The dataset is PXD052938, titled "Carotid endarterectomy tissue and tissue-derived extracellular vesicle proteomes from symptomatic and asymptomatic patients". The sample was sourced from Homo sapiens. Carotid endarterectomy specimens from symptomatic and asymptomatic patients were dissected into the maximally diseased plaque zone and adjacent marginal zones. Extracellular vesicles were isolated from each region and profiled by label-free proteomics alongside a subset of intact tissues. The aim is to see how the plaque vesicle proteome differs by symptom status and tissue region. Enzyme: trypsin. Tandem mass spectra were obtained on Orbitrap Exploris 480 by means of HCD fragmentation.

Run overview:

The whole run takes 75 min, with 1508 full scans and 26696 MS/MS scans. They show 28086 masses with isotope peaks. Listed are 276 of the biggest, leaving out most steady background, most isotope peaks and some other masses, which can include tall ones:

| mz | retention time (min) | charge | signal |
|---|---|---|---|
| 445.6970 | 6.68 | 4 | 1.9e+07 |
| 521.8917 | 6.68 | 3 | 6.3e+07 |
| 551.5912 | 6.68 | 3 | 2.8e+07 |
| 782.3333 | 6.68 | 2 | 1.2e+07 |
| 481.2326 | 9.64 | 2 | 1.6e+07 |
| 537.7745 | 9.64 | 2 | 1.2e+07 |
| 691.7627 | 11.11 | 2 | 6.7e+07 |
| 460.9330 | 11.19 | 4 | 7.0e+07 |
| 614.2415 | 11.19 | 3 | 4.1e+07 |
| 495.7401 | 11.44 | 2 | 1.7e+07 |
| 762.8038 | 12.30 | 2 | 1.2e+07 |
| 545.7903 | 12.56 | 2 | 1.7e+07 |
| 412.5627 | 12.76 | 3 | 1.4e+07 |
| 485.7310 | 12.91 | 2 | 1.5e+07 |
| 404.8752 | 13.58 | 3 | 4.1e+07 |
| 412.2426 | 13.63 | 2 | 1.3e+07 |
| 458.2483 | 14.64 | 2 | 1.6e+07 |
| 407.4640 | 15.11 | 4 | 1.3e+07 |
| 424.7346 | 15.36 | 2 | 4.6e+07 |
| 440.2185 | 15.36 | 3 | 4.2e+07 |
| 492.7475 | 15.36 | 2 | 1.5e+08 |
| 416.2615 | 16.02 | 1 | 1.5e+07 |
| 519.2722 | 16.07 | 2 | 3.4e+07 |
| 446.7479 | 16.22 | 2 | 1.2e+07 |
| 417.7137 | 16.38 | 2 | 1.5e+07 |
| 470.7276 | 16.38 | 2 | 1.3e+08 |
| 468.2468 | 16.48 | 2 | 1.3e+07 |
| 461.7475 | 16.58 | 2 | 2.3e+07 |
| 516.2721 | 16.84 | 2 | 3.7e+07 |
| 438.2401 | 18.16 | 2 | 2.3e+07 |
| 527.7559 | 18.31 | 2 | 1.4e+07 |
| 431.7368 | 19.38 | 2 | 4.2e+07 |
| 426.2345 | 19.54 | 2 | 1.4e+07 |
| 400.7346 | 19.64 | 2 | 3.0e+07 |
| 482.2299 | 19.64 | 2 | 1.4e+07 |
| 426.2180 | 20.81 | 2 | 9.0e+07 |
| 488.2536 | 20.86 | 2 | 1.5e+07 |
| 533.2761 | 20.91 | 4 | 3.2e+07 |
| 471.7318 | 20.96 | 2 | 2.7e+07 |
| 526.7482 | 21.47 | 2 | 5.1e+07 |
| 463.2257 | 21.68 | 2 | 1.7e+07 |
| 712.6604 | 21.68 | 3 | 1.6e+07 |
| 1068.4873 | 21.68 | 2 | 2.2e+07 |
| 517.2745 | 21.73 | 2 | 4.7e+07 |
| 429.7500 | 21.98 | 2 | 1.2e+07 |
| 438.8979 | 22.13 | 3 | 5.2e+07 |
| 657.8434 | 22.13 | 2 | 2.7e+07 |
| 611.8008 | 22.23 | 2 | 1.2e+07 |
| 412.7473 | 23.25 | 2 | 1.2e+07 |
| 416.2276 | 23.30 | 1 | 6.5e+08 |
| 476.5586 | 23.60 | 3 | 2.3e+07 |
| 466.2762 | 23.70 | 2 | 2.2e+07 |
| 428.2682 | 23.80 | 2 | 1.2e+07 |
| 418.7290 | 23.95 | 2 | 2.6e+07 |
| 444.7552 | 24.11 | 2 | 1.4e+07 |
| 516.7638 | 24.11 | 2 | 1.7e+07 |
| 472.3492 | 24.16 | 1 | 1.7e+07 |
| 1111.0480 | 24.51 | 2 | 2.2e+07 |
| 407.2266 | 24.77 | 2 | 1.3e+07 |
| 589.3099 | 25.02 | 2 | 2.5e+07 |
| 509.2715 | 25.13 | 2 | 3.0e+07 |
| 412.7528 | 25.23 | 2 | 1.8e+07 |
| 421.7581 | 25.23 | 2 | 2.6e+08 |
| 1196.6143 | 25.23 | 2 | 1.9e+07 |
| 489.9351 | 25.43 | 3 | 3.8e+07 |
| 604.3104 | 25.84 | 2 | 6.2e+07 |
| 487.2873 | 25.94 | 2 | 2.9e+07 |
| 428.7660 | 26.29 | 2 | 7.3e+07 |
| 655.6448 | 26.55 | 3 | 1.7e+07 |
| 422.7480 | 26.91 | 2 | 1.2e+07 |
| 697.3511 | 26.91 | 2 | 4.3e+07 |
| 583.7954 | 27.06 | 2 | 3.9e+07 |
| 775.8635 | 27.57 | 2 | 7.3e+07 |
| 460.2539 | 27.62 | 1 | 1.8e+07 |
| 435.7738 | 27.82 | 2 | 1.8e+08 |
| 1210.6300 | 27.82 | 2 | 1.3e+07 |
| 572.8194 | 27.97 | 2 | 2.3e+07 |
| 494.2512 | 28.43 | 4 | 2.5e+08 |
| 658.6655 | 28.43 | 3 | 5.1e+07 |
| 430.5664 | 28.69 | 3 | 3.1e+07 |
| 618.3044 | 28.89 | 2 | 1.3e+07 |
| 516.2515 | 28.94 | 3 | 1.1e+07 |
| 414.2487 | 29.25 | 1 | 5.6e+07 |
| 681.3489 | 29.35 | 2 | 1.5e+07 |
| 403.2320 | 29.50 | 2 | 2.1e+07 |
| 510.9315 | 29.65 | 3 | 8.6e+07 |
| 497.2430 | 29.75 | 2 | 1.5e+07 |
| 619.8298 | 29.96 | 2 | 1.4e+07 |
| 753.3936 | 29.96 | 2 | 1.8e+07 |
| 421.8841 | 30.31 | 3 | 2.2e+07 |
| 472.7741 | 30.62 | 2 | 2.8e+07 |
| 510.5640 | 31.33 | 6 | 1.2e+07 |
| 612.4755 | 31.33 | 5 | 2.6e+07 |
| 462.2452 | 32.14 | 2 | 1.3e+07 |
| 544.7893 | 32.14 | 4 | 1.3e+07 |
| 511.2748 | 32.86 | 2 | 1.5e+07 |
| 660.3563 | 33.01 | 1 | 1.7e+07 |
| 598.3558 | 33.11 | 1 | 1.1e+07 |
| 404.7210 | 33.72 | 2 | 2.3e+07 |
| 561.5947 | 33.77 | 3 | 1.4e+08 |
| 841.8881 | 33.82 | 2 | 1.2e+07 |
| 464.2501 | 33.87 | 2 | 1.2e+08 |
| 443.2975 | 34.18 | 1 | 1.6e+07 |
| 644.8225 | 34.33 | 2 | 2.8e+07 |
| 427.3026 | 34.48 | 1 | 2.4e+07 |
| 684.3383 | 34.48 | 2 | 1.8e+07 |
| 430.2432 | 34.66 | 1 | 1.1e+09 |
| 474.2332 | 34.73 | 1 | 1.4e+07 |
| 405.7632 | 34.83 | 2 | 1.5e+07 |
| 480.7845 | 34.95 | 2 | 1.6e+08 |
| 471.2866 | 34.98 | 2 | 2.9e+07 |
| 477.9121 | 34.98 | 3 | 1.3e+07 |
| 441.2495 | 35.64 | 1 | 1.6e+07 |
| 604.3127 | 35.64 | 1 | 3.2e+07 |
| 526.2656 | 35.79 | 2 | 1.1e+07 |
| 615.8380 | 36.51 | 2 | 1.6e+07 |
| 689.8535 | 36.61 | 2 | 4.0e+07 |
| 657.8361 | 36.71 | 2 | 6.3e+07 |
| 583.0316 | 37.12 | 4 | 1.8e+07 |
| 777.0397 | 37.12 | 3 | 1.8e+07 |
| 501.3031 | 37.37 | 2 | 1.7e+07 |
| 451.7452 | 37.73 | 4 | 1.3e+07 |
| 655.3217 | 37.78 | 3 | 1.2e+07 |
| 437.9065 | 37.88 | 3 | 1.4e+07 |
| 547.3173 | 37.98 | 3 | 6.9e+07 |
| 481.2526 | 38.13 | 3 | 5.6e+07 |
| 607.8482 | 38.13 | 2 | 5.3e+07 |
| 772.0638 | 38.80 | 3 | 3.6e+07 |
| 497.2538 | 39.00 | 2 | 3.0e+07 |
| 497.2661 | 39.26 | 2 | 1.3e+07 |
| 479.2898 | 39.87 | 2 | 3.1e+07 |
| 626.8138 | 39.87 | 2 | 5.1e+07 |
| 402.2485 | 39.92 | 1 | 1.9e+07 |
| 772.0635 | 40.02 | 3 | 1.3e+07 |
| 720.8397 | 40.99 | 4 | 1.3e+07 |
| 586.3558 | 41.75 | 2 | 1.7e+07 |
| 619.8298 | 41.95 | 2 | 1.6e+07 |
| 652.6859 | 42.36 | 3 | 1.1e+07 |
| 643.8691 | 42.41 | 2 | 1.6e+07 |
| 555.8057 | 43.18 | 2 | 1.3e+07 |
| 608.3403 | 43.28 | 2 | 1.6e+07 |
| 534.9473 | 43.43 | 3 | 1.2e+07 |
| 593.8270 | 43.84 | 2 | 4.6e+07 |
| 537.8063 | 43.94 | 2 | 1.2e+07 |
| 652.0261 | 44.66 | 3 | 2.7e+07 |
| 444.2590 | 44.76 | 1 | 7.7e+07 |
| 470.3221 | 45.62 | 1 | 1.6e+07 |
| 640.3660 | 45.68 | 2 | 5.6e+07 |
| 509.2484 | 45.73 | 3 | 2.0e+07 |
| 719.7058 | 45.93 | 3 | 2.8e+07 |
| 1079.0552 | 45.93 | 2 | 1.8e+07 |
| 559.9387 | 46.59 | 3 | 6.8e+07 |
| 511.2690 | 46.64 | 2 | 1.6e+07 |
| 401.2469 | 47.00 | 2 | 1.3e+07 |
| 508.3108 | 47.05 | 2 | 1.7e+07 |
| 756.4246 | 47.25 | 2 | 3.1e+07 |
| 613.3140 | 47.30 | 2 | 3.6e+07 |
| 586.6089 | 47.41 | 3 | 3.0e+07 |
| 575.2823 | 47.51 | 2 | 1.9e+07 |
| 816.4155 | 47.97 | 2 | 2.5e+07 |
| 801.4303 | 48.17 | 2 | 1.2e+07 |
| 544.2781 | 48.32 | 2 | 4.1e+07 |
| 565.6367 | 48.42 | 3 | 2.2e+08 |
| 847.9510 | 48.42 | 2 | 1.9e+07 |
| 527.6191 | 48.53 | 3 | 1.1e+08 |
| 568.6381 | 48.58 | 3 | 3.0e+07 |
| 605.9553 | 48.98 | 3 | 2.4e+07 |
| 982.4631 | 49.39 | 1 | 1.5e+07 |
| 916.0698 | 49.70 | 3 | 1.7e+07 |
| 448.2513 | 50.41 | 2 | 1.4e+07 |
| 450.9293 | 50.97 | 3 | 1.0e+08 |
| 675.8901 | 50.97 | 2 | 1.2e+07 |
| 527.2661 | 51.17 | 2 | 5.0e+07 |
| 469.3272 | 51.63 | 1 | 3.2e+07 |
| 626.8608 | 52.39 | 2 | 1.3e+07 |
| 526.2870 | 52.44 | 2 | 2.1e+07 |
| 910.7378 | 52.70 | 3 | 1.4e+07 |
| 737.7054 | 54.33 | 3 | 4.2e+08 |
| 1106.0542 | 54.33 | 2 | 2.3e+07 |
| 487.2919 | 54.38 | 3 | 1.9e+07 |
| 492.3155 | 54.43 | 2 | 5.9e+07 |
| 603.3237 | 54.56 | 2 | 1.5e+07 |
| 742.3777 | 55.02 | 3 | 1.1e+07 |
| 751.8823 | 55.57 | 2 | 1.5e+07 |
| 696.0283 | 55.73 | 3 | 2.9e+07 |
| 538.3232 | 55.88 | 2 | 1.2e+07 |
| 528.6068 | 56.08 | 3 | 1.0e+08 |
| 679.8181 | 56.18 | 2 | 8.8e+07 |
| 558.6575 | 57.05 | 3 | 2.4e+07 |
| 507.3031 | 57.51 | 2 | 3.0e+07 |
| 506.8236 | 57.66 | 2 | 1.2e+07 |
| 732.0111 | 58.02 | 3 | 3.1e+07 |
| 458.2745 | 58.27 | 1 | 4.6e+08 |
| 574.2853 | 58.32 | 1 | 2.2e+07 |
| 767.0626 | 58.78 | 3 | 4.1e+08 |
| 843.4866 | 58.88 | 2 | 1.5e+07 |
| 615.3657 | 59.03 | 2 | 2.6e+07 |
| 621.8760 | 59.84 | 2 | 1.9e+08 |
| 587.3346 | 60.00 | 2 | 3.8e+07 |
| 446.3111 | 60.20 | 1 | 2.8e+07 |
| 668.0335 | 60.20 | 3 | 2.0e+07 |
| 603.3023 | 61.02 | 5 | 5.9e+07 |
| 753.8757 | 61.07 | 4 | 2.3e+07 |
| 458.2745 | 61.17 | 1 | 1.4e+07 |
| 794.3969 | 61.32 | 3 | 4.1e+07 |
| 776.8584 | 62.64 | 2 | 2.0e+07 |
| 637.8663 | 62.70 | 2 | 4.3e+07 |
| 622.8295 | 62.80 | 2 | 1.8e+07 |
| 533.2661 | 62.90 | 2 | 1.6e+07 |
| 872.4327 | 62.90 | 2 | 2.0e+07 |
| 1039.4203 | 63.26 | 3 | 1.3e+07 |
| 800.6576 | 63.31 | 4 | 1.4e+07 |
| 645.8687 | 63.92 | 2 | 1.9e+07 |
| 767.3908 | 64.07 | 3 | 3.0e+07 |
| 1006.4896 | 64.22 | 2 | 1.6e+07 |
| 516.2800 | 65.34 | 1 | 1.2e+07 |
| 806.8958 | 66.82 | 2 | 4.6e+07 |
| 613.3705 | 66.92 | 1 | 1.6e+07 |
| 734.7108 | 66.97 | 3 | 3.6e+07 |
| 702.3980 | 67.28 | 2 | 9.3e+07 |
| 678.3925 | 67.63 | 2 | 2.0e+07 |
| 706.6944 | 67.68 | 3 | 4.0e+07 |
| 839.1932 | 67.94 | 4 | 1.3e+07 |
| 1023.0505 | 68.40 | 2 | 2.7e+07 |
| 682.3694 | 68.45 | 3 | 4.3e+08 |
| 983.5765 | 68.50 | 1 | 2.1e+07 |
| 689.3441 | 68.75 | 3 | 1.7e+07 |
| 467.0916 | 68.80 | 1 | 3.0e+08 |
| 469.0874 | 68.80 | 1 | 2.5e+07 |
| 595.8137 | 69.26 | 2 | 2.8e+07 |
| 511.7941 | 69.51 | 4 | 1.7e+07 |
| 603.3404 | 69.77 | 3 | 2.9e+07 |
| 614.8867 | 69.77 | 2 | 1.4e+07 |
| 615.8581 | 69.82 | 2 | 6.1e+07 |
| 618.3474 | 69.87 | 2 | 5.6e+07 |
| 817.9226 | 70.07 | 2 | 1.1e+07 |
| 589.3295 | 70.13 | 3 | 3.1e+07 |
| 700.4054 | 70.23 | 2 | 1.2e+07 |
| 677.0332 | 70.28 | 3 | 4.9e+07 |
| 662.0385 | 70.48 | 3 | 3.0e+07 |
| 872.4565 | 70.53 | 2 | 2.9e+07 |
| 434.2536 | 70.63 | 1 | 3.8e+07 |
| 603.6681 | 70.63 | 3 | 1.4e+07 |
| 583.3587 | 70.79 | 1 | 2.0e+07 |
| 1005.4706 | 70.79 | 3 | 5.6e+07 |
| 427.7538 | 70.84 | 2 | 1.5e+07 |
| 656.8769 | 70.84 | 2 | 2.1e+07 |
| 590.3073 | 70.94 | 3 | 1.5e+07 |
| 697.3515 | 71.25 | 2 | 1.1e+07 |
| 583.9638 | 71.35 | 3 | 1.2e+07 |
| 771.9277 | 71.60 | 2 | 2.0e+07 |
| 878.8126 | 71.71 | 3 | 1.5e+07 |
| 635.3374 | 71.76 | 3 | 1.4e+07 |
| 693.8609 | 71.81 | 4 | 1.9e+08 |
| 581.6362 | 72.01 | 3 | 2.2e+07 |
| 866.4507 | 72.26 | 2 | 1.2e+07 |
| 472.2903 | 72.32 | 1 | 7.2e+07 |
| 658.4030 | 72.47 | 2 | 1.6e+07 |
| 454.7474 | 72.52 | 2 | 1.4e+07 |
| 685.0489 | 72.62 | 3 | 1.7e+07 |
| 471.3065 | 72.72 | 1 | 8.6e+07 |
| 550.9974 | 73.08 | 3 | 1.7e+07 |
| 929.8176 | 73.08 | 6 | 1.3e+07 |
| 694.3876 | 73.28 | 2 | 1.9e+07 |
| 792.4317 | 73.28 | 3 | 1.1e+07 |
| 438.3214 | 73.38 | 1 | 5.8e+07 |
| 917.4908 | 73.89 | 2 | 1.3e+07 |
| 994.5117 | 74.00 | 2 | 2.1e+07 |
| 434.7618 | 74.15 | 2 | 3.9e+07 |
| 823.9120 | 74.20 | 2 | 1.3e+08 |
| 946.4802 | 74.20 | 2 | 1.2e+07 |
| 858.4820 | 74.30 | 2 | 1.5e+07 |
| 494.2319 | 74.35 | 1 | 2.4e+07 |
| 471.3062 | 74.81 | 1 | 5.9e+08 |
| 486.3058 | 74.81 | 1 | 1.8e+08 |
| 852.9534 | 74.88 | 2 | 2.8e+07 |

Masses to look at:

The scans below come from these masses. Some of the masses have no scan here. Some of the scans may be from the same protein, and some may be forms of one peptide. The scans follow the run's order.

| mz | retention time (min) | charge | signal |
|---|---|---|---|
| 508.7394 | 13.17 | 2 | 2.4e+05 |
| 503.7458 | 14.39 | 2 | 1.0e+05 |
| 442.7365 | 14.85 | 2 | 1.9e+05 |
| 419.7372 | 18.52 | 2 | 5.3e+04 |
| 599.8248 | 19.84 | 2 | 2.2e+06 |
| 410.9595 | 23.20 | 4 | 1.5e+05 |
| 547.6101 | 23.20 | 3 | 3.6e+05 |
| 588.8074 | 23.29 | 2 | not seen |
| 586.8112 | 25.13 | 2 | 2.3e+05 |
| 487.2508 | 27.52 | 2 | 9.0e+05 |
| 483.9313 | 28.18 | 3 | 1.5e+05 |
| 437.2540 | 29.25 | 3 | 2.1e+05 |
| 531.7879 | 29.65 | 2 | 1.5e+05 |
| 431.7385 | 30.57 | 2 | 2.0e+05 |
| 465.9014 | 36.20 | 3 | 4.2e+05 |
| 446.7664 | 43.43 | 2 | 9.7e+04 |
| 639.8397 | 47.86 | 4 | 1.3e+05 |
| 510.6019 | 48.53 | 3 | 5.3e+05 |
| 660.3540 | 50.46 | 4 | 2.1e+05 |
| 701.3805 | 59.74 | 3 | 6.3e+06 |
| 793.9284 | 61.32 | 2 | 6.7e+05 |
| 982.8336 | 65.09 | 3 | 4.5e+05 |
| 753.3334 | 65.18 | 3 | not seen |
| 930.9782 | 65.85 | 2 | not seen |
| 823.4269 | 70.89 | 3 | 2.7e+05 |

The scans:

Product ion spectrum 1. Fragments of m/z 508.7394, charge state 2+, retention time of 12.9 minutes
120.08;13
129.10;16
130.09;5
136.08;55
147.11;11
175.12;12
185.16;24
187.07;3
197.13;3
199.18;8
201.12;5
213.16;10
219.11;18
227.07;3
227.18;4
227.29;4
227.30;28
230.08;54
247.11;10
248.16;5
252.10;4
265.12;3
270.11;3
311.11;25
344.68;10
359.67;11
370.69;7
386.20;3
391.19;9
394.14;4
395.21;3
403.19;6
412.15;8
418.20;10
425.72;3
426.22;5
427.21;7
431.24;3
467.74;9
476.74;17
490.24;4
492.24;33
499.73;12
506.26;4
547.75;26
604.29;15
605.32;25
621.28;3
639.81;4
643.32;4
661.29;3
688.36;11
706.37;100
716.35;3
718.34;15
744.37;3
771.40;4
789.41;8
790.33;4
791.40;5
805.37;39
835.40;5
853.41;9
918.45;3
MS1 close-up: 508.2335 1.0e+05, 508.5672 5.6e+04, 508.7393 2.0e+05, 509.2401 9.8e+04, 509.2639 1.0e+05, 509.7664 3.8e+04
Proposed sequence: YM[Oxidation]TITSER
P(correct): 0.99
From: EGF-containing fibulin-like extracellular matrix protein 2 (EFEMP2, O95967)
Annotated peaks: {"136.08": "imm Y", "175.12": "y1", "247.11": "b2-CH4SO", "311.11": "b2", "344.68": "y6-H2O++", "391.19": "y3", "394.14": "b3-H2O", "395.21": "y7-CH4SO++", "412.15": "b3", "418.20": "y7-H2O++", "427.21": "y7++", "476.74": "p-CH4SO++", "492.24": "y4", "499.73": "p-H2O++", "605.32": "y5", "688.36": "y6-H2O", "706.37": "y6", "789.41": "y7-CH4SO", "835.40": "y7-H2O", "853.41": "y7"}

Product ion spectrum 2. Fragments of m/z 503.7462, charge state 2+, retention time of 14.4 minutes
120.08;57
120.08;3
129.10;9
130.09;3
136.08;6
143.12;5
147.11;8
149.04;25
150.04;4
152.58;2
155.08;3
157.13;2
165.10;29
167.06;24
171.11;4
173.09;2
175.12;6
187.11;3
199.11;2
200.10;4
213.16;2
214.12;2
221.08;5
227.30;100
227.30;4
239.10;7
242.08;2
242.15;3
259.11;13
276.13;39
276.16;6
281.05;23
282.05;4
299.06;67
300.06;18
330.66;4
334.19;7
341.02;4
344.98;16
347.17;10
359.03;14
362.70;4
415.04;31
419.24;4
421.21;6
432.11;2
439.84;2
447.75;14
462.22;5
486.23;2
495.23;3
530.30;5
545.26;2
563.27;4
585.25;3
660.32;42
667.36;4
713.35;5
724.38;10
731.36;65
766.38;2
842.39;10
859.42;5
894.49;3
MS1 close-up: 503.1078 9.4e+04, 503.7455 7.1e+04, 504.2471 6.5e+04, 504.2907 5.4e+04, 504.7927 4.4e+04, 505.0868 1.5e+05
Proposed sequence: FQAPTGEEK
P(correct): 0.99
From: Pleckstrin homology domain-containing family O member 2 (PLEKHO2, Q8TD55)
Annotated peaks: {"120.08": "imm F", "129.10": "y1-H2O", "130.09": "y1-NH3", "147.11": "y1", "259.11": "b2-NH3", "276.13": "b2", "276.16": "y2", "330.66": "y6++", "347.17": "b3", "421.21": "y8-H2O++", "462.22": "y4", "495.23": "p-NH3++", "545.26": "y5-H2O", "563.27": "y5", "660.32": "y6", "713.35": "y7-H2O", "731.36": "y7", "842.39": "y8-NH3", "859.42": "y8"}
Further peaks fit a co-eluting peptide: LGLGHNQIR/2 at m/z 504.29, with b2 171.11, y1 175.12, y4 530.30, y5 667.36, y6 724.38, y8 894.49

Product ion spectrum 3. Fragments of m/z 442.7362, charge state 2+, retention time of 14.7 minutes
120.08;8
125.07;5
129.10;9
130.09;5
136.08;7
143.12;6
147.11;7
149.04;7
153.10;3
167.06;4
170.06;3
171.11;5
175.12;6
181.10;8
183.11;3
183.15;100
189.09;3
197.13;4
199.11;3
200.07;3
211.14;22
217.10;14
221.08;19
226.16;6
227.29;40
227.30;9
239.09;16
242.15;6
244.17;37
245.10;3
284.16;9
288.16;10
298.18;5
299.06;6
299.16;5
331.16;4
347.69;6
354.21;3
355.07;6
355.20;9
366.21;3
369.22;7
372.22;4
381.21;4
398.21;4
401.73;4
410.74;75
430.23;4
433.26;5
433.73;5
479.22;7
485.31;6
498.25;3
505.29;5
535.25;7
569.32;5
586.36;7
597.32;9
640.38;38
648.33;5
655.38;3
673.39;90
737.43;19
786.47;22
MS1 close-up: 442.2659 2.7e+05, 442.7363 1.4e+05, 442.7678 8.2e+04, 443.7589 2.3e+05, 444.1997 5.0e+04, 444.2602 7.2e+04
Proposed sequence: M[Oxidation]PPRVPTA
P(correct): 0.99
From: Prolargin (PRELP, P51888)
Annotated peaks: {"181.10": "b2-CH4SO", "217.10": "a2", "245.10": "b2", "288.16": "y3", "299.16": "b5++", "347.69": "b6++", "369.22": "y7++", "398.21": "b7++", "410.74": "p-CH4SO++", "433.73": "p-H2O++", "498.25": "b4", "569.32": "a5", "597.32": "b5", "640.38": "y6", "737.43": "y7"}

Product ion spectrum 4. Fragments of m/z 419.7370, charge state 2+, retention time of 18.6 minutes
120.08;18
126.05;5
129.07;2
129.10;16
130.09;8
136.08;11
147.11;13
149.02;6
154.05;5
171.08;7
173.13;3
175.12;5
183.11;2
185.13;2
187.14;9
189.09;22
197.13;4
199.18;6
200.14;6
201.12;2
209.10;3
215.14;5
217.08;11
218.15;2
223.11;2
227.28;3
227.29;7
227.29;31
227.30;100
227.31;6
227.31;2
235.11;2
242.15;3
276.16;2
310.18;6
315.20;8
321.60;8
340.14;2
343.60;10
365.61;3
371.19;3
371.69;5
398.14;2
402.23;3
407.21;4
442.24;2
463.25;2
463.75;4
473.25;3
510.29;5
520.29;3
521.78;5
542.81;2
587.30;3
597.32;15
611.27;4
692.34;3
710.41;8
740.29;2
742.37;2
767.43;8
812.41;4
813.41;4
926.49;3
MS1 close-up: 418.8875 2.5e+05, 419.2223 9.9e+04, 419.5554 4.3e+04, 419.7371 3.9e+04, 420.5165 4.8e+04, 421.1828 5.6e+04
Proposed sequence: AGLSTVYK
P(correct): 0.99
From: Leucine-rich repeat LGI family member 2 (LGI2, Q8N0V4)
Annotated peaks: {"129.07": "b2", "129.10": "y1-H2O", "130.09": "y1-NH3", "136.08": "imm Y", "147.11": "y1", "242.15": "b3", "310.18": "y2", "510.29": "y4", "597.32": "y5", "710.41": "y6", "767.43": "y7"}

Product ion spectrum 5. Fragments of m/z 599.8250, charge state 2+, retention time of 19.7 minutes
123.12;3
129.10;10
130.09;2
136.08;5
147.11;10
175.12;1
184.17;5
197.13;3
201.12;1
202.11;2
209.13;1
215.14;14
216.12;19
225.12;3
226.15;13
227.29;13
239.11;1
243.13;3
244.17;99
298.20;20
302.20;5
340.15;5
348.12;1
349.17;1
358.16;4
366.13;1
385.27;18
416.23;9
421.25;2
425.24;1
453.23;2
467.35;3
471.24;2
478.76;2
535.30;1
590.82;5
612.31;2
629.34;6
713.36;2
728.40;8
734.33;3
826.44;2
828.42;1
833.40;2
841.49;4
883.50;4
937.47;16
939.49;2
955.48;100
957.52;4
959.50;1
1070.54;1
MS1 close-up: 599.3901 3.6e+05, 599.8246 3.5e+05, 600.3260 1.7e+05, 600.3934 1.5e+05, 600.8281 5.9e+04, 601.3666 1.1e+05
Proposed sequence: EIDLVNRDPK
P(correct): 0.99
From: Caveolin-1 (CAV1, Q03135) (or a close relative)
Annotated peaks: {"129.10": "y1-H2O", "130.09": "y1-NH3", "147.11": "y1", "215.14": "a2", "225.12": "b2-H2O", "226.15": "y2-H2O", "243.13": "b2", "244.17": "y2", "340.15": "b3-H2O", "358.16": "b3", "421.25": "y7++", "453.23": "b4-H2O", "471.24": "b4", "478.76": "y8++", "535.30": "y9++", "590.82": "p-H2O++", "612.31": "y5-NH3", "629.34": "y5", "728.40": "y6", "841.49": "y7", "937.47": "b8-H2O", "939.49": "y8-NH3", "955.48": "b8"}

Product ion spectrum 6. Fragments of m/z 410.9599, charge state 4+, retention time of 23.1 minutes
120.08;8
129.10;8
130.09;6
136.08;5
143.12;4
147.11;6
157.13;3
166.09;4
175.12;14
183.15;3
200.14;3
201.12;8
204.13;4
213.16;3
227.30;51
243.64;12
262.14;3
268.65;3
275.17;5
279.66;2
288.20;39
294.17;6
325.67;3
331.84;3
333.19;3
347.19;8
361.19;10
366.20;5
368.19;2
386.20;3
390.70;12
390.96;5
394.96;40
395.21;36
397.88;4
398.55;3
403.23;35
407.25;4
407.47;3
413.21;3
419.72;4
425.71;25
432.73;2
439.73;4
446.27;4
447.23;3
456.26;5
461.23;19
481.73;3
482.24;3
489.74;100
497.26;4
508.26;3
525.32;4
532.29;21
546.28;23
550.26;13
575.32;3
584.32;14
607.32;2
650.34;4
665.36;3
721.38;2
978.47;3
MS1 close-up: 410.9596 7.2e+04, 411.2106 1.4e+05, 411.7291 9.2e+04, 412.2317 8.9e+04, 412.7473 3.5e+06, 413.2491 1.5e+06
Proposed sequence: DRLAQHEAGLM[Oxidation]DLR
P(correct): 0.99
From: Laminin subunit alpha-5 (LAMA5, O15230)
Annotated peaks: {"175.12": "y1", "288.20": "y2", "361.19": "b6++", "368.19": "b3-NH3", "386.20": "y3-NH3", "394.96": "p-CH4SO++++", "395.21": "p-CH4SO++++ isotope", "403.23": "y3", "425.71": "b7++", "456.26": "b4", "461.23": "b8++", "489.74": "b9++", "546.28": "b10++", "550.26": "y4", "584.32": "b5", "721.38": "b6", "978.47": "b9"}

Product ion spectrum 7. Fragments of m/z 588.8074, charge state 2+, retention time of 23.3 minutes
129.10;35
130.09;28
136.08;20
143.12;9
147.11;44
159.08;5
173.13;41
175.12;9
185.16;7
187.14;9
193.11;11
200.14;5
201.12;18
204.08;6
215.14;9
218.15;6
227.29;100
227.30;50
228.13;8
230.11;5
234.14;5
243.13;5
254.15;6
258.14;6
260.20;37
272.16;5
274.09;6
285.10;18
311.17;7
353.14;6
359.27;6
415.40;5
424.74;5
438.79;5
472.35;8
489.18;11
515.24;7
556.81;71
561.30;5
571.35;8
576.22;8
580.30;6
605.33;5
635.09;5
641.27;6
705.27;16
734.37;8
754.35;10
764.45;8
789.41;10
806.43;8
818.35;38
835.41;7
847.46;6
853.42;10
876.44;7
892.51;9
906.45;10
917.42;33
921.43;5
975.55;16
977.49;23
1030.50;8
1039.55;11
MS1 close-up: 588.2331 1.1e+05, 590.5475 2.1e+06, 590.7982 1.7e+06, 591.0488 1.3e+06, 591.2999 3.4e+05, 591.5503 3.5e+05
Proposed sequence: HM[Oxidation]QYEIVIK
P(correct): 0.99
From: Inter-alpha-trypsin inhibitor heavy chain H1 (ITIH1, P19827)
Annotated peaks: {"129.10": "y1-H2O", "130.09": "y1-NH3", "136.08": "imm Y", "147.11": "y1", "260.20": "y2", "285.10": "b2", "353.14": "b5++", "359.27": "y3", "472.35": "y4", "556.81": "p-CH4SO++", "576.22": "b4", "641.27": "b5-CH4SO", "705.27": "b5", "754.35": "b6-CH4SO", "764.45": "y6", "818.35": "b6", "853.42": "b7-CH4SO", "892.51": "y7", "917.42": "b7", "975.55": "y8-CH4SO", "1030.50": "b8", "1039.55": "y8"}

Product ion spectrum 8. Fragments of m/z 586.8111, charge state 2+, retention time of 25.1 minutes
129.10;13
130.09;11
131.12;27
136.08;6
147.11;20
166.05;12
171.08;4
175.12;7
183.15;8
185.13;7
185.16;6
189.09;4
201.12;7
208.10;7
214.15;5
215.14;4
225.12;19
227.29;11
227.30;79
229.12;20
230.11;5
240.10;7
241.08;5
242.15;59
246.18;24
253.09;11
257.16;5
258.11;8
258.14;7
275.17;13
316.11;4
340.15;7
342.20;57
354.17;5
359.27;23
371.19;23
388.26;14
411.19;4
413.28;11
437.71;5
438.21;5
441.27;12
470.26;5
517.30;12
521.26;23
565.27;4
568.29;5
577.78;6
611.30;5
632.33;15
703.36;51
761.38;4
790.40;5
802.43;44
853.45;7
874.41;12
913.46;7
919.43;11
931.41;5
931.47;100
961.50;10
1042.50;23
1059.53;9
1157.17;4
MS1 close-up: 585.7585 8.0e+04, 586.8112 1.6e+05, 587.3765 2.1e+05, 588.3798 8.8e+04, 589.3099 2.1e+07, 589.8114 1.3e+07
Proposed sequence: IQEVADELQK
P(correct): 0.99
From: ADP-ribosylation factor 4 (ARF4, P18085)
Annotated peaks: {"129.10": "y1-H2O", "130.09": "y1-NH3", "147.11": "y1", "201.12": "int EV-CO", "214.15": "a2", "225.12": "b2-NH3", "229.12": "int EV", "230.11": "int QE-CO", "240.10": "int QE-H2O", "242.15": "b2", "257.16": "y2-H2O", "258.11": "int QE", "258.14": "y2-NH3", "275.17": "y2", "316.11": "int ADE", "354.17": "b3-NH3", "371.19": "b3", "388.26": "y3", "470.26": "b4", "517.30": "y4", "521.26": "y9-H2O++", "632.33": "y5", "703.36": "y6", "802.43": "y7", "913.46": "y8-H2O", "931.47": "y8", "1042.50": "y9-NH3", "1059.53": "y9"}

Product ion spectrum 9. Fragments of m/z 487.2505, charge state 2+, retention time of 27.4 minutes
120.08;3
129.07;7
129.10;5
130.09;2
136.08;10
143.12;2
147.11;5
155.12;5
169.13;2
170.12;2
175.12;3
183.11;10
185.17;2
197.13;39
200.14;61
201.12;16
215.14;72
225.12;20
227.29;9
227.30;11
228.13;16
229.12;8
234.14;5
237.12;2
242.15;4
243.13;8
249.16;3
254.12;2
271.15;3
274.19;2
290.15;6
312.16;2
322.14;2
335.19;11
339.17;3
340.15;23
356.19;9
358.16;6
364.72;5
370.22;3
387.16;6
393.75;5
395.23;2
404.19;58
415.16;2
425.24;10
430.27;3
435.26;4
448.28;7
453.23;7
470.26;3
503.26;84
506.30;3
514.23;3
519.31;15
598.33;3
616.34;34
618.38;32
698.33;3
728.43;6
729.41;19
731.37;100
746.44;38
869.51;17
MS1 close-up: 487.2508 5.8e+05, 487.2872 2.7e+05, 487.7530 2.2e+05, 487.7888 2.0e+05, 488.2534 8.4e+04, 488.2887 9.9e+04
Against scan 5, this peptide measures about 225.15 Da lighter. The peaks in common include scan 5's b2 and b3. Shifted by that mass: that scan's y5 to 404.19 (y3 here), y6 to 503.26 (y4 here), y7 to 616.34 (y5 here).
Proposed sequence: EIDLVNRD
P(correct): 0.99
From: Caveolin-1 (CAV1, Q03135) (or a close relative)
Annotated peaks: {"201.12": "int ID-CO", "215.14": "a2", "225.12": "b2-H2O", "229.12": "int ID", "243.13": "b2", "271.15": "int NR", "290.15": "y2", "340.15": "b3-H2O", "358.16": "b3", "370.22": "int VNR", "387.16": "y3-NH3", "404.19": "y3", "453.23": "b4-H2O", "503.26": "y4", "598.33": "y5-H2O", "616.34": "y5", "731.37": "y6"}

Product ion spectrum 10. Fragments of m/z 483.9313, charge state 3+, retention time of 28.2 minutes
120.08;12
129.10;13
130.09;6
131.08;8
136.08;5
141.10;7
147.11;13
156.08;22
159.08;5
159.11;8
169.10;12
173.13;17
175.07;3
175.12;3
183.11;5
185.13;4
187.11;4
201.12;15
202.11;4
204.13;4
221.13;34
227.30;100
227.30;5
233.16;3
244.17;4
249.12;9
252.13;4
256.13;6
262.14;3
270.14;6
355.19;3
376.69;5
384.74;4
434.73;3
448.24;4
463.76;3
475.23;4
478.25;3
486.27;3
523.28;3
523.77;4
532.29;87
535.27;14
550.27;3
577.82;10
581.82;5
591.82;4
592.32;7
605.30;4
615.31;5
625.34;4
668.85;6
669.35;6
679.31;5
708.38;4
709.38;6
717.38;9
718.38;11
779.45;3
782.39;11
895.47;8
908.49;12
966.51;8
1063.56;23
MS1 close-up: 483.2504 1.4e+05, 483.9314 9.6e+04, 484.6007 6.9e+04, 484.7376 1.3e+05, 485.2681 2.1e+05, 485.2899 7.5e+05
Proposed sequence: ISSVPAINNRLEH
P(correct): 0.99
From: Prolargin (PRELP, P51888)
Annotated peaks: {"156.08": "y1", "173.13": "a2", "183.11": "b2-H2O", "201.12": "b2", "270.14": "b3-H2O", "448.24": "y7++", "478.25": "p-NH3+++", "523.28": "y9-H2O++", "523.77": "y9-NH3++", "532.29": "y9++", "581.82": "y10++", "625.34": "y11++", "668.85": "y12++", "669.35": "y12++ isotope", "782.39": "y6", "895.47": "y7", "966.51": "y8", "1063.56": "y9"}

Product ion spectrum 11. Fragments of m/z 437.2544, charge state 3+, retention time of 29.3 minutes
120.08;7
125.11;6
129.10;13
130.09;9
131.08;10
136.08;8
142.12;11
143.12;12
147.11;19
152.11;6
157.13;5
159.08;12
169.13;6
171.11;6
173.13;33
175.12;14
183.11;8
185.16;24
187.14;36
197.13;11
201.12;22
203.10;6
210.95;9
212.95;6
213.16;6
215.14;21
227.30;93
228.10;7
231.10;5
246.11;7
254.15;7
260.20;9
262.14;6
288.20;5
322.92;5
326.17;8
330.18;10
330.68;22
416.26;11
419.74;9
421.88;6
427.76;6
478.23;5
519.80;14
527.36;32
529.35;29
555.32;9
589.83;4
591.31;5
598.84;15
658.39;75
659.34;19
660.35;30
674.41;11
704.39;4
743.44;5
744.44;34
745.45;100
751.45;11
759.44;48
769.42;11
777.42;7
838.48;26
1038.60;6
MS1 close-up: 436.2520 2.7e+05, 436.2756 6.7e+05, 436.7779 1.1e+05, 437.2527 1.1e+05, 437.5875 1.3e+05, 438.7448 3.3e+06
Proposed sequence: LSASLSSHPGILK
P(correct): 0.99
From: Protein FAM180A (FAM180A, Q6UWF9)
Annotated peaks: {"129.10": "y1-H2O", "130.09": "y1-NH3", "147.11": "y1", "173.13": "a2", "183.11": "b2-H2O", "187.14": "y3++", "201.12": "b2", "228.10": "int SAS-H2O", "246.11": "int SAS", "254.15": "b3-H2O", "260.20": "y2", "419.74": "y8++", "519.80": "y10++", "527.36": "y5", "555.32": "y11++", "589.83": "y12-H2O++", "598.84": "y12++", "751.45": "y7", "838.48": "y8", "1038.60": "y10"}

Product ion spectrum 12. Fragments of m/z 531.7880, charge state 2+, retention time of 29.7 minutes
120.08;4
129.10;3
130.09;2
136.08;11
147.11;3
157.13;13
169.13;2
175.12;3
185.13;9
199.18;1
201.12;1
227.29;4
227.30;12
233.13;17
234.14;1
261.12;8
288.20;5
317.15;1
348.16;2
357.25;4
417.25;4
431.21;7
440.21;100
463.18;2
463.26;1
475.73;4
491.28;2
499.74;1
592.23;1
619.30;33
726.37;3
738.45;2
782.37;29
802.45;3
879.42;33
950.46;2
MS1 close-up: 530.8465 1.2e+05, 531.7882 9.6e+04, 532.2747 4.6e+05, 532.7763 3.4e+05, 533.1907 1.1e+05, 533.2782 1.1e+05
Proposed sequence: M[Oxidation]LGM[Oxidation]QIPIK
P(correct): 0.90
From: Hephaestin (HEPH, Q9BQS7)
Annotated peaks: {"129.10": "y1-H2O", "130.09": "y1-NH3", "147.11": "y1", "233.13": "a2", "261.12": "b2", "357.25": "y3", "738.45": "y7-CH4SO", "802.45": "y7"}

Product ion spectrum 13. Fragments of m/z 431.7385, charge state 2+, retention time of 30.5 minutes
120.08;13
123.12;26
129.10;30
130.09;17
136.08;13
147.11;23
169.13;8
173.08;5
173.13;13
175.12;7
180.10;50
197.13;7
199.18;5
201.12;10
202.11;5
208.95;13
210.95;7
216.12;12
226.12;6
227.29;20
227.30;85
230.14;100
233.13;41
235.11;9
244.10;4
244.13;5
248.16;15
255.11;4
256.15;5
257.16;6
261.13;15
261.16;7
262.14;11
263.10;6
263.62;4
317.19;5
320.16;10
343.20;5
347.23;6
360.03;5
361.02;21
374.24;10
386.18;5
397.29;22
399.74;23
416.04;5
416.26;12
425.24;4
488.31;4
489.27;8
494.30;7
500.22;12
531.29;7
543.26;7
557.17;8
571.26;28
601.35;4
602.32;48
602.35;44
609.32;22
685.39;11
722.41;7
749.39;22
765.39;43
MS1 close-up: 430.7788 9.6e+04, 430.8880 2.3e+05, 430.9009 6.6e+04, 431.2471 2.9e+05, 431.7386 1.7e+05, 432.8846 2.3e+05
Proposed sequence: LM[Oxidation]LDLNK
P(correct): 0.99
From: Trifunctional enzyme subunit beta, mitochondrial (HADHB, P55084)
Annotated peaks: {"129.10": "y1-H2O", "130.09": "y1-NH3", "147.11": "y1", "197.13": "b2-CH4SO", "244.13": "y2-NH3", "261.13": "b2", "261.16": "y2", "374.24": "y3", "399.74": "p-CH4SO++", "425.24": "b4-CH4SO", "489.27": "y4", "602.32": "b5", "602.35": "y5", "685.39": "y6-CH4SO", "749.39": "y6"}

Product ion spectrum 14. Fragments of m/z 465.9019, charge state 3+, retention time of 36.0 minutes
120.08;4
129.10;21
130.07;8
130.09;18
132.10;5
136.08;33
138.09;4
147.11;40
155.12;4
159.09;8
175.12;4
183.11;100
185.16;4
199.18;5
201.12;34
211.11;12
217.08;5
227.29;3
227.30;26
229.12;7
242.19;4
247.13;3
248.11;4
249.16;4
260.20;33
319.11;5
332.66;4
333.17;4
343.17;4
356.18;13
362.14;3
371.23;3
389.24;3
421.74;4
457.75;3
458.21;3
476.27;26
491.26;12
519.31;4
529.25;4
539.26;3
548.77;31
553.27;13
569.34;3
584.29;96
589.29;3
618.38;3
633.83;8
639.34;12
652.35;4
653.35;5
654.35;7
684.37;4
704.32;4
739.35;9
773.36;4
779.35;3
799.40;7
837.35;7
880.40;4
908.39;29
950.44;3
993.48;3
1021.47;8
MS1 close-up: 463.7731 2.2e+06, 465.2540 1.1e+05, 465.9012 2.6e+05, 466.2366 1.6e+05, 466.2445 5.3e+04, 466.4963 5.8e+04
Proposed sequence: EVADRWYSEIK
P(correct): 0.99
From: Golgi-associated plant pathogenesis-related protein 1 (GLIPR2, Q9H4G4)
Annotated peaks: {"129.10": "y1-H2O", "130.09": "y1-NH3", "136.08": "imm Y", "147.11": "y1", "159.09": "imm W", "201.12": "a2", "211.11": "b2-H2O", "217.08": "int SE", "229.12": "b2", "242.19": "y2-H2O", "260.20": "y2", "343.17": "int ADR", "371.23": "y3-H2O", "389.24": "y3", "458.21": "int DRW", "476.27": "y4", "491.26": "y7++", "529.25": "int ADRW", "548.77": "y8++", "553.27": "b5-H2O", "584.29": "y9++", "633.83": "y10++", "639.34": "y5", "739.35": "b6-H2O"}

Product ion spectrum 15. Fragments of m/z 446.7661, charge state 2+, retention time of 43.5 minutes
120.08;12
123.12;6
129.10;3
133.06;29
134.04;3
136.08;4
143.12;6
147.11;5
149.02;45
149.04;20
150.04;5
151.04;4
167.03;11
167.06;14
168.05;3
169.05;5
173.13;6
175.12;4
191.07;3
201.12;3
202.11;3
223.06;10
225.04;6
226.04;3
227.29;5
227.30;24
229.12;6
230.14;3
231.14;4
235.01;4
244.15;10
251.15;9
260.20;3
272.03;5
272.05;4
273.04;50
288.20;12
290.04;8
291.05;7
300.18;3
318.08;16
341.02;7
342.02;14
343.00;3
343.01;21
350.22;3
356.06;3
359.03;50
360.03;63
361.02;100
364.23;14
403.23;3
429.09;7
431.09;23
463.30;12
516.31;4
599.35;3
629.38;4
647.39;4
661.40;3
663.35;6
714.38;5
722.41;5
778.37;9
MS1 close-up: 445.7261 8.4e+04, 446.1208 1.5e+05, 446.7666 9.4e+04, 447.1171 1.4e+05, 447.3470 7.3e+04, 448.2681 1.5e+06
Proposed sequence: IHVLPSLN
P(correct): 0.65
From: Inactive carboxypeptidase-like protein X2 (CPXM2, Q8N436), if the peptide is right
Annotated peaks: {"133.06": "y1", "229.12": "y2-NH3", "251.15": "b2", "350.22": "b3", "463.30": "b4", "629.38": "b6-H2O", "647.39": "b6"}

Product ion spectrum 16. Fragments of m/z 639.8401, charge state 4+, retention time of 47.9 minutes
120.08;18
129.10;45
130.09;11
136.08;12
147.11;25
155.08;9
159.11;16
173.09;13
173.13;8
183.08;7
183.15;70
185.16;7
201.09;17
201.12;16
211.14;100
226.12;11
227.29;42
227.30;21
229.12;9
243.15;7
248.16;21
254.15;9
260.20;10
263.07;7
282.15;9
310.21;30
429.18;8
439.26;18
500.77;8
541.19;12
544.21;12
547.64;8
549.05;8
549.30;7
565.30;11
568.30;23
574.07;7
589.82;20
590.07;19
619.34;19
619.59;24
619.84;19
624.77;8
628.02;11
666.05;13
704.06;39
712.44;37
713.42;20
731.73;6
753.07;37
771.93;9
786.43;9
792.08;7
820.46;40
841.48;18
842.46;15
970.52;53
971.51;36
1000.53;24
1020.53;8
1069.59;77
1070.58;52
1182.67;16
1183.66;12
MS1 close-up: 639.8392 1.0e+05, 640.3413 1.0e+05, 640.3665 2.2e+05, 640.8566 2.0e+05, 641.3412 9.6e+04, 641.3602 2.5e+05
Proposed sequence: EAVM[Oxidation]DINKPGPLFKPENGLLETK
P(correct): 0.90
From: Vitamin K-dependent protein S (PROS1, P07225)
Annotated peaks: {"120.08": "imm F", "129.10": "y1-H2O", "130.09": "y1-NH3", "147.11": "y1", "173.09": "a2", "183.08": "b2-H2O", "201.09": "b2", "248.16": "y2", "282.15": "b3-H2O", "429.18": "b4-H2O", "500.77": "y9++", "544.21": "b5-H2O", "589.82": "y21++++", "590.07": "y21++++ isotope", "628.02": "y17+++", "704.06": "y19+++", "753.07": "y20+++", "771.93": "y14++", "820.46": "y15++", "1000.53": "y9"}

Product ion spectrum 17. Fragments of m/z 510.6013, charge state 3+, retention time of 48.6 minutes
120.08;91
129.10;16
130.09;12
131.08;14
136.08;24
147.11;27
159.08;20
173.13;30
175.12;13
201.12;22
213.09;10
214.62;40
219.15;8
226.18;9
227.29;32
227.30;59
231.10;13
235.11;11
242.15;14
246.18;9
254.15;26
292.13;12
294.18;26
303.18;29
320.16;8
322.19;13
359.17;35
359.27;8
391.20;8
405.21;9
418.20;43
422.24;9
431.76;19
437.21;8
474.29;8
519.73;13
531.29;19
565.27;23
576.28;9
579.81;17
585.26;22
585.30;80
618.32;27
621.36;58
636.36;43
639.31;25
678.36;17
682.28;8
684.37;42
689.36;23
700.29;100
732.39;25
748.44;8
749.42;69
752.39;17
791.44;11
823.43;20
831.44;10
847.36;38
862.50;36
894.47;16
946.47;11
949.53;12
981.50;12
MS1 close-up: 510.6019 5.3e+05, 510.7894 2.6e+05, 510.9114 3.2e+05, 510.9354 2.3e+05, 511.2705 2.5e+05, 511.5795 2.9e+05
Proposed sequence: EELERLAASLDGAR
P(correct): 0.99
From: Laminin subunit alpha-5 (LAMA5, O15230)
Annotated peaks: {"175.12": "y1", "231.10": "a2", "303.18": "y3", "320.16": "b5-H2O++", "418.20": "y4", "531.29": "y5", "579.81": "y11++", "618.32": "y6", "636.36": "y12++", "639.31": "b5-H2O", "689.36": "y7", "752.39": "b6-H2O", "823.43": "b7-H2O", "894.47": "b8-H2O", "981.50": "b9-H2O"}

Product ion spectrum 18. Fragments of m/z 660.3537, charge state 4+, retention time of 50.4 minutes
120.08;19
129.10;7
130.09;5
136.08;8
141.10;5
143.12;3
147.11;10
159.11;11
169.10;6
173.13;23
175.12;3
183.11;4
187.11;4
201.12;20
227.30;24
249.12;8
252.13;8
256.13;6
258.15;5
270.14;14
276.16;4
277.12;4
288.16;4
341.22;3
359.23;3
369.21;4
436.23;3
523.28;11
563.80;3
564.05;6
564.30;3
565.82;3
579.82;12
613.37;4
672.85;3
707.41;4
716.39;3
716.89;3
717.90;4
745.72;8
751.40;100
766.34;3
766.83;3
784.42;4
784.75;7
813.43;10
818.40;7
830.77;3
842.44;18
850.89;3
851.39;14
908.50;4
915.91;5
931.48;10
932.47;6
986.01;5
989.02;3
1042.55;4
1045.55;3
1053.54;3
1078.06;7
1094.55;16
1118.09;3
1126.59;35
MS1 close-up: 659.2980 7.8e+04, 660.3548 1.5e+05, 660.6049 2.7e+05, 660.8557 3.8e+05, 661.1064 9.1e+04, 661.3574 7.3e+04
Compared with scan 10, the neutral mass is about 1188.61 Da heavier. The peaks in common include scan 10's b2. Moved by the same mass, divided by the ion's charge: scan 10's y7++ to 1042.55 (y17++ here), y9++ to 1126.59 (y19++ here).
Proposed sequence: ISSVPAINNRLEHLYLNNNSIEK
P(correct): 0.99
From: Prolargin (PRELP, P51888)
Annotated peaks: {"129.10": "y1-H2O", "130.09": "y1-NH3", "136.08": "imm Y", "141.10": "int PA-CO", "147.11": "y1", "159.11": "int SV-CO", "169.10": "int PA", "173.13": "a2", "183.11": "b2-H2O", "187.11": "int SV", "201.12": "b2", "258.15": "y2-H2O", "270.14": "b3-H2O", "276.16": "y2", "288.16": "b3", "369.21": "b4-H2O", "672.85": "y11++", "716.39": "b13++", "716.89": "b13++ isotope", "751.40": "y19+++", "784.42": "y20+++", "784.75": "y20+++ isotope", "813.43": "y21+++", "818.40": "y7", "842.44": "y22+++", "931.48": "y8", "986.01": "y16++", "1042.55": "y17++", "1078.06": "y18++", "1094.55": "y9", "1118.09": "y19-NH3++", "1126.59": "y19++"}

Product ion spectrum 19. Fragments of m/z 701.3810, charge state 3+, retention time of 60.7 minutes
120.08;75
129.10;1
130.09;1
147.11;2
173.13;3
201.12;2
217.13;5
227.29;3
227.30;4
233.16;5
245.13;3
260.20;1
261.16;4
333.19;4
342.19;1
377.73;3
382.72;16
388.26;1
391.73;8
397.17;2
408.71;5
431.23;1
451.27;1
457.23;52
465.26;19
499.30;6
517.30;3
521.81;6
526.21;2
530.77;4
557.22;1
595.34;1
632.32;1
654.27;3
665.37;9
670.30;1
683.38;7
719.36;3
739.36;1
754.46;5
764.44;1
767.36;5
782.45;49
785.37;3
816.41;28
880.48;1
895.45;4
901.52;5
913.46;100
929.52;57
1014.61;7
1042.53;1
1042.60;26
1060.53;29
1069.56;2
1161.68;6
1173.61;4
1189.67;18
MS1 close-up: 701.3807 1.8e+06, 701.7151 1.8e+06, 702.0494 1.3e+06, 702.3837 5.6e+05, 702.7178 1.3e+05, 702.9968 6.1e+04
Proposed sequence: RTVAAPSVFIFPPSDEQLK
P(correct): 0.99
From: Immunoglobulin kappa constant (IGKC, P01834)
Annotated peaks: {"120.08": "imm F", "129.10": "y1-H2O", "130.09": "y1-NH3", "147.11": "y1", "173.13": "int TV-CO", "201.12": "int TV", "217.13": "int FP-CO", "233.16": "int FI-CO", "245.13": "int FP", "260.20": "y2", "261.16": "int FI", "333.19": "b7-H2O++", "342.19": "b7++", "382.72": "b8-H2O++", "388.26": "y3", "391.73": "b8++", "397.17": "int PPSD", "408.71": "y7++", "431.23": "int PSVF", "457.23": "y8++", "465.26": "b9++", "499.30": "b5", "517.30": "y4", "521.81": "b10++", "526.21": "int PPSDE", "530.77": "y9++", "557.22": "int PSDEQ", "595.34": "b11++", "632.32": "y5", "654.27": "int PPSDEQ", "665.37": "b7-H2O", "670.30": "int PSDEQL", "683.38": "b7", "719.36": "y6", "754.46": "a8", "764.44": "b8-H2O", "782.45": "b8", "816.41": "y7", "895.45": "y8-H2O", "901.52": "a9", "913.46": "y8", "929.52": "b9", "1014.61": "a10", "1042.53": "y9-H2O", "1042.60": "b10", "1060.53": "y9", "1161.68": "a11", "1173.61": "y10", "1189.67": "b11"}

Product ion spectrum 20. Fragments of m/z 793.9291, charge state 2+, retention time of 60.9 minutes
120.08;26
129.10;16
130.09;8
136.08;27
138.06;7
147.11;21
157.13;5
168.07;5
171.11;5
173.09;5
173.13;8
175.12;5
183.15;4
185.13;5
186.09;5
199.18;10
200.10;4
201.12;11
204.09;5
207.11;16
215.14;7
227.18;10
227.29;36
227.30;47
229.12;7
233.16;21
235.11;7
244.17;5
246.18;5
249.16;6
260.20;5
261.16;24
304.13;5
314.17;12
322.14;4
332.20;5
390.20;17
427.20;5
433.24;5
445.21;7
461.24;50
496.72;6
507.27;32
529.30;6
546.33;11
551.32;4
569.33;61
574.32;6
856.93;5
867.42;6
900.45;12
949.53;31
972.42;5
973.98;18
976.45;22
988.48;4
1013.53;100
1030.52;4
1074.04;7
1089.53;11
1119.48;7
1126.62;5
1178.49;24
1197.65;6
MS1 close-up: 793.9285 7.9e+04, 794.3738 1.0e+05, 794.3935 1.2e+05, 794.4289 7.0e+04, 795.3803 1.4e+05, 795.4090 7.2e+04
Proposed sequence: FLEAIPM[Oxidation]SIPPEVK
P(correct): 0.90
Alternatives: FLEAIP[Oxidation]MSIPPEVK, 0.10
From: Alpha-1-antitrypsin (SERPINA1, P01009)
Annotated peaks (best match): {"120.08": "imm F", "129.10": "y1-H2O", "130.09": "y1-NH3", "147.11": "y1", "157.13": "int AI-CO", "173.13": "int SI-CO", "185.13": "int AI", "201.12": "int SI", "229.12": "int EV", "233.16": "a2", "246.18": "y2", "261.16": "b2", "314.17": "int LEA", "390.20": "b3", "433.24": "a4", "445.21": "int IPM[Oxidation]S", "461.24": "b4", "507.27": "y9++", "546.33": "a5", "551.32": "y5-H2O", "569.33": "y5", "574.32": "b5", "949.53": "y9-CH4SO", "1013.53": "y9", "1126.62": "y10", "1197.65": "y11"}

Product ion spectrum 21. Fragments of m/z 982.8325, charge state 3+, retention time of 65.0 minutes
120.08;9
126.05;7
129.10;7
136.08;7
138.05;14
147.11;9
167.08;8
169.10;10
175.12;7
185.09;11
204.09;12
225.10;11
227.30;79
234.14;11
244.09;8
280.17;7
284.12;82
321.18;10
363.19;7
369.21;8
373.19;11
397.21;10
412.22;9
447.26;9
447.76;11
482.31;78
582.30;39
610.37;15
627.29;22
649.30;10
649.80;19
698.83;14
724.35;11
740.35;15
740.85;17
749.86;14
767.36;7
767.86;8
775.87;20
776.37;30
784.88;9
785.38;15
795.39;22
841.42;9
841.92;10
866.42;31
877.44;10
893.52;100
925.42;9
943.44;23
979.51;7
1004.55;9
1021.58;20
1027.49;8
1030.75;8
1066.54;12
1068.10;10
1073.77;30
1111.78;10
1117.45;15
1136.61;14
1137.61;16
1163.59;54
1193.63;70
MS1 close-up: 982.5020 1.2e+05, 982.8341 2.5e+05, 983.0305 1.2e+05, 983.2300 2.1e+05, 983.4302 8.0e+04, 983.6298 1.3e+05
Proposed sequence: FGGEHVPNSPFQVTALAGDQPSVQPPLR via the M+1 peak
P(correct): 0.85
From: Filamin-A (FLNA, P21333)
Annotated peaks: {"120.08": "imm F", "167.08": "int SP-H2O", "175.12": "y1", "185.09": "int SP", "244.09": "int DQ", "373.19": "int PFQ", "412.22": "int QPSV", "447.26": "y8++", "447.76": "y8++ isotope", "482.31": "y4", "610.37": "y5", "627.29": "b6", "649.30": "b12++", "649.80": "b12++ isotope", "698.83": "b13++", "740.35": "b14-H2O++", "740.85": "b14-H2O++ isotope", "775.87": "b15-H2O++", "776.37": "b15-H2O++ isotope", "784.88": "b15++", "785.38": "b15++ isotope", "841.42": "b16++", "841.92": "b16++ isotope", "893.52": "y8", "925.42": "b9", "1004.55": "y9-NH3", "1021.58": "y9", "1136.61": "y10", "1137.61": "y10 isotope", "1193.63": "y11"}

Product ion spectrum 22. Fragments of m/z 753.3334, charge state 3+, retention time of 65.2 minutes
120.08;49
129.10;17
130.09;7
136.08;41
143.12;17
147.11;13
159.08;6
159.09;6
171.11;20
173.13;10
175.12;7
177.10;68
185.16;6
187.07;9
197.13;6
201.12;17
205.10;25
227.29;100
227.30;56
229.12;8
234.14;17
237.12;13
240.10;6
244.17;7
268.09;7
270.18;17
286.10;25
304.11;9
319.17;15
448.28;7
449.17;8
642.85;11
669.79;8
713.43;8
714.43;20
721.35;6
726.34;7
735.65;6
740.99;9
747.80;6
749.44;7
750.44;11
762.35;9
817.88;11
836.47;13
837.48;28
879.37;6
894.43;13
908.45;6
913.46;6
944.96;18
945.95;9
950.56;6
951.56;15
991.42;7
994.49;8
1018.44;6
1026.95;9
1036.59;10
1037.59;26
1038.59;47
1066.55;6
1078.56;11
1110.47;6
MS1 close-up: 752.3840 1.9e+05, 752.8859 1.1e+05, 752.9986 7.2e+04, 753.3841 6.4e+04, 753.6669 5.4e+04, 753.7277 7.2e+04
Proposed sequence: no confident match

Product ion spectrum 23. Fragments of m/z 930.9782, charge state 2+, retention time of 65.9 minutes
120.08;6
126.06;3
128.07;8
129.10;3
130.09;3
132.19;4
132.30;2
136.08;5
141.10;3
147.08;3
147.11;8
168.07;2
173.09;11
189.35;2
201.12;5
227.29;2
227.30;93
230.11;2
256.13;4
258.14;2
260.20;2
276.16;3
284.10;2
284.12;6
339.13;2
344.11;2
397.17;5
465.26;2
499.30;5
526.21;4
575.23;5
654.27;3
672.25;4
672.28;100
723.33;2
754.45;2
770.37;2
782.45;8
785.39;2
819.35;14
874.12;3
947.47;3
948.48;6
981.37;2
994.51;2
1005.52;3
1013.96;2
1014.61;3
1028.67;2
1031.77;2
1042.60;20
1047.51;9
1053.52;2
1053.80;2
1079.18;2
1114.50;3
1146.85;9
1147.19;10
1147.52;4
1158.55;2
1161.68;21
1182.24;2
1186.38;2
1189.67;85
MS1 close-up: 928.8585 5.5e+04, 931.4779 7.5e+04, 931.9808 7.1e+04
Compared with scan 19, the neutral mass is about 241.18 Da lighter. The peaks in common include scan 19's b5, b8, b9++, b10 and b11. Shifted by that mass: that scan's y3 to 147.08 (y1 here), y7 to 575.23 (y5 here), y8 to 672.28 (y6 here), y9 to 819.35 (y7 here).
Proposed sequence: RTVAAPSVFIFPPSDEQ
P(correct): 0.90
From: Immunoglobulin kappa constant (IGKC, P01834)
Annotated peaks: {"120.08": "imm F", "147.08": "y1", "201.12": "int TV", "256.13": "int APS", "397.17": "int PPSD", "465.26": "b9++", "499.30": "b5", "526.21": "int PPSDE", "575.23": "y5", "654.27": "y6-H2O", "672.28": "y6", "754.45": "a8", "782.45": "b8", "819.35": "y7", "1014.61": "a10", "1042.60": "b10", "1161.68": "a11", "1189.67": "b11"}

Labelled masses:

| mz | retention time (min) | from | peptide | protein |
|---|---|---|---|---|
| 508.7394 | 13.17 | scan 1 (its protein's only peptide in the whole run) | YM[Oxidation]TITSER | EFEMP2 (rests on one peptide) |
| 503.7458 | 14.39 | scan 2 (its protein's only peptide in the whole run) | FQAPTGEEK | PLEKHO2 (rests on one peptide) |
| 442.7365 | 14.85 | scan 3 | M[Oxidation]PPRVPTA | PRELP |
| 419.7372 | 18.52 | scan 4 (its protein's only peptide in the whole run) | AGLSTVYK | LGI2 (rests on one peptide) |
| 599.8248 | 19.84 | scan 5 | EIDLVNRDPK | CAV1 (or a close relative) |
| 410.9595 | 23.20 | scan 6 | DRLAQHEAGLM[Oxidation]DLR | LAMA5 |
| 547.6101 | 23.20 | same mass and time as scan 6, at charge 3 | DRLAQHEAGLM[Oxidation]DLR | LAMA5 |
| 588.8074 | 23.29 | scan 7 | HM[Oxidation]QYEIVIK | ITIH1 |
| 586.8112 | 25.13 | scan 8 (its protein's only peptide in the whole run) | IQEVADELQK | ARF4 (rests on one peptide) |
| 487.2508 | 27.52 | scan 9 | EIDLVNRD | CAV1 (or a close relative) |
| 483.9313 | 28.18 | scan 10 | ISSVPAINNRLEH | PRELP |
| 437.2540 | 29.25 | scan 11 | LSASLSSHPGILK | FAM180A |
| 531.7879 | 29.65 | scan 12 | M[Oxidation]LGM[Oxidation]QIPIK | HEPH |
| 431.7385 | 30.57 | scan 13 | LM[Oxidation]LDLNK | HADHB |
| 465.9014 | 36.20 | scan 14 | EVADRWYSEIK | GLIPR2 |
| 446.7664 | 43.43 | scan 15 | IHVLPSLN (uncertain) | CPXM2, if the peptide is right |
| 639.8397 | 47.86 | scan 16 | EAVM[Oxidation]DINKPGPLFKPENGLLETK | PROS1 |
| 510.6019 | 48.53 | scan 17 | EELERLAASLDGAR | LAMA5 |
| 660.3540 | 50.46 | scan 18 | ISSVPAINNRLEHLYLNNNSIEK | PRELP |
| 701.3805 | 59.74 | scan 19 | RTVAAPSVFIFPPSDEQLK | IGKC |
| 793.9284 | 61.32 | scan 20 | FLEAIPM[Oxidation]SIPPEVK (site uncertain) | SERPINA1 |
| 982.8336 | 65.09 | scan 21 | FGGEHVPNSPFQVTALAGDQPSVQPPLR via the M+1 peak | FLNA |
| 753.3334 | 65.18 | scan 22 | no label | - |
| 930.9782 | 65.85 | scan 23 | RTVAAPSVFIFPPSDEQ | IGKC |
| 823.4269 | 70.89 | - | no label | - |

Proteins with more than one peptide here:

- Scans 3, 10 and 18: 3 peptides of Prolargin (PRELP, P51888). These scans cover residues 236-243 and 303-325 of its 382 residues.
- Scans 5 and 9: 2 peptides of Caveolin-1 (CAV1, Q03135). These scans cover residues 48-57 of its 178 residues. Each could also come from a close relative.
- Scans 6 and 17: 2 peptides of Laminin subunit alpha-5 (LAMA5, O15230). These scans cover residues 2372-2385 and 2452-2465 of its 3695 residues.
- Scans 19 and 23: 2 peptides of Immunoglobulin kappa constant (IGKC, P01834). These scans cover residues 1-19 of its 107 residues.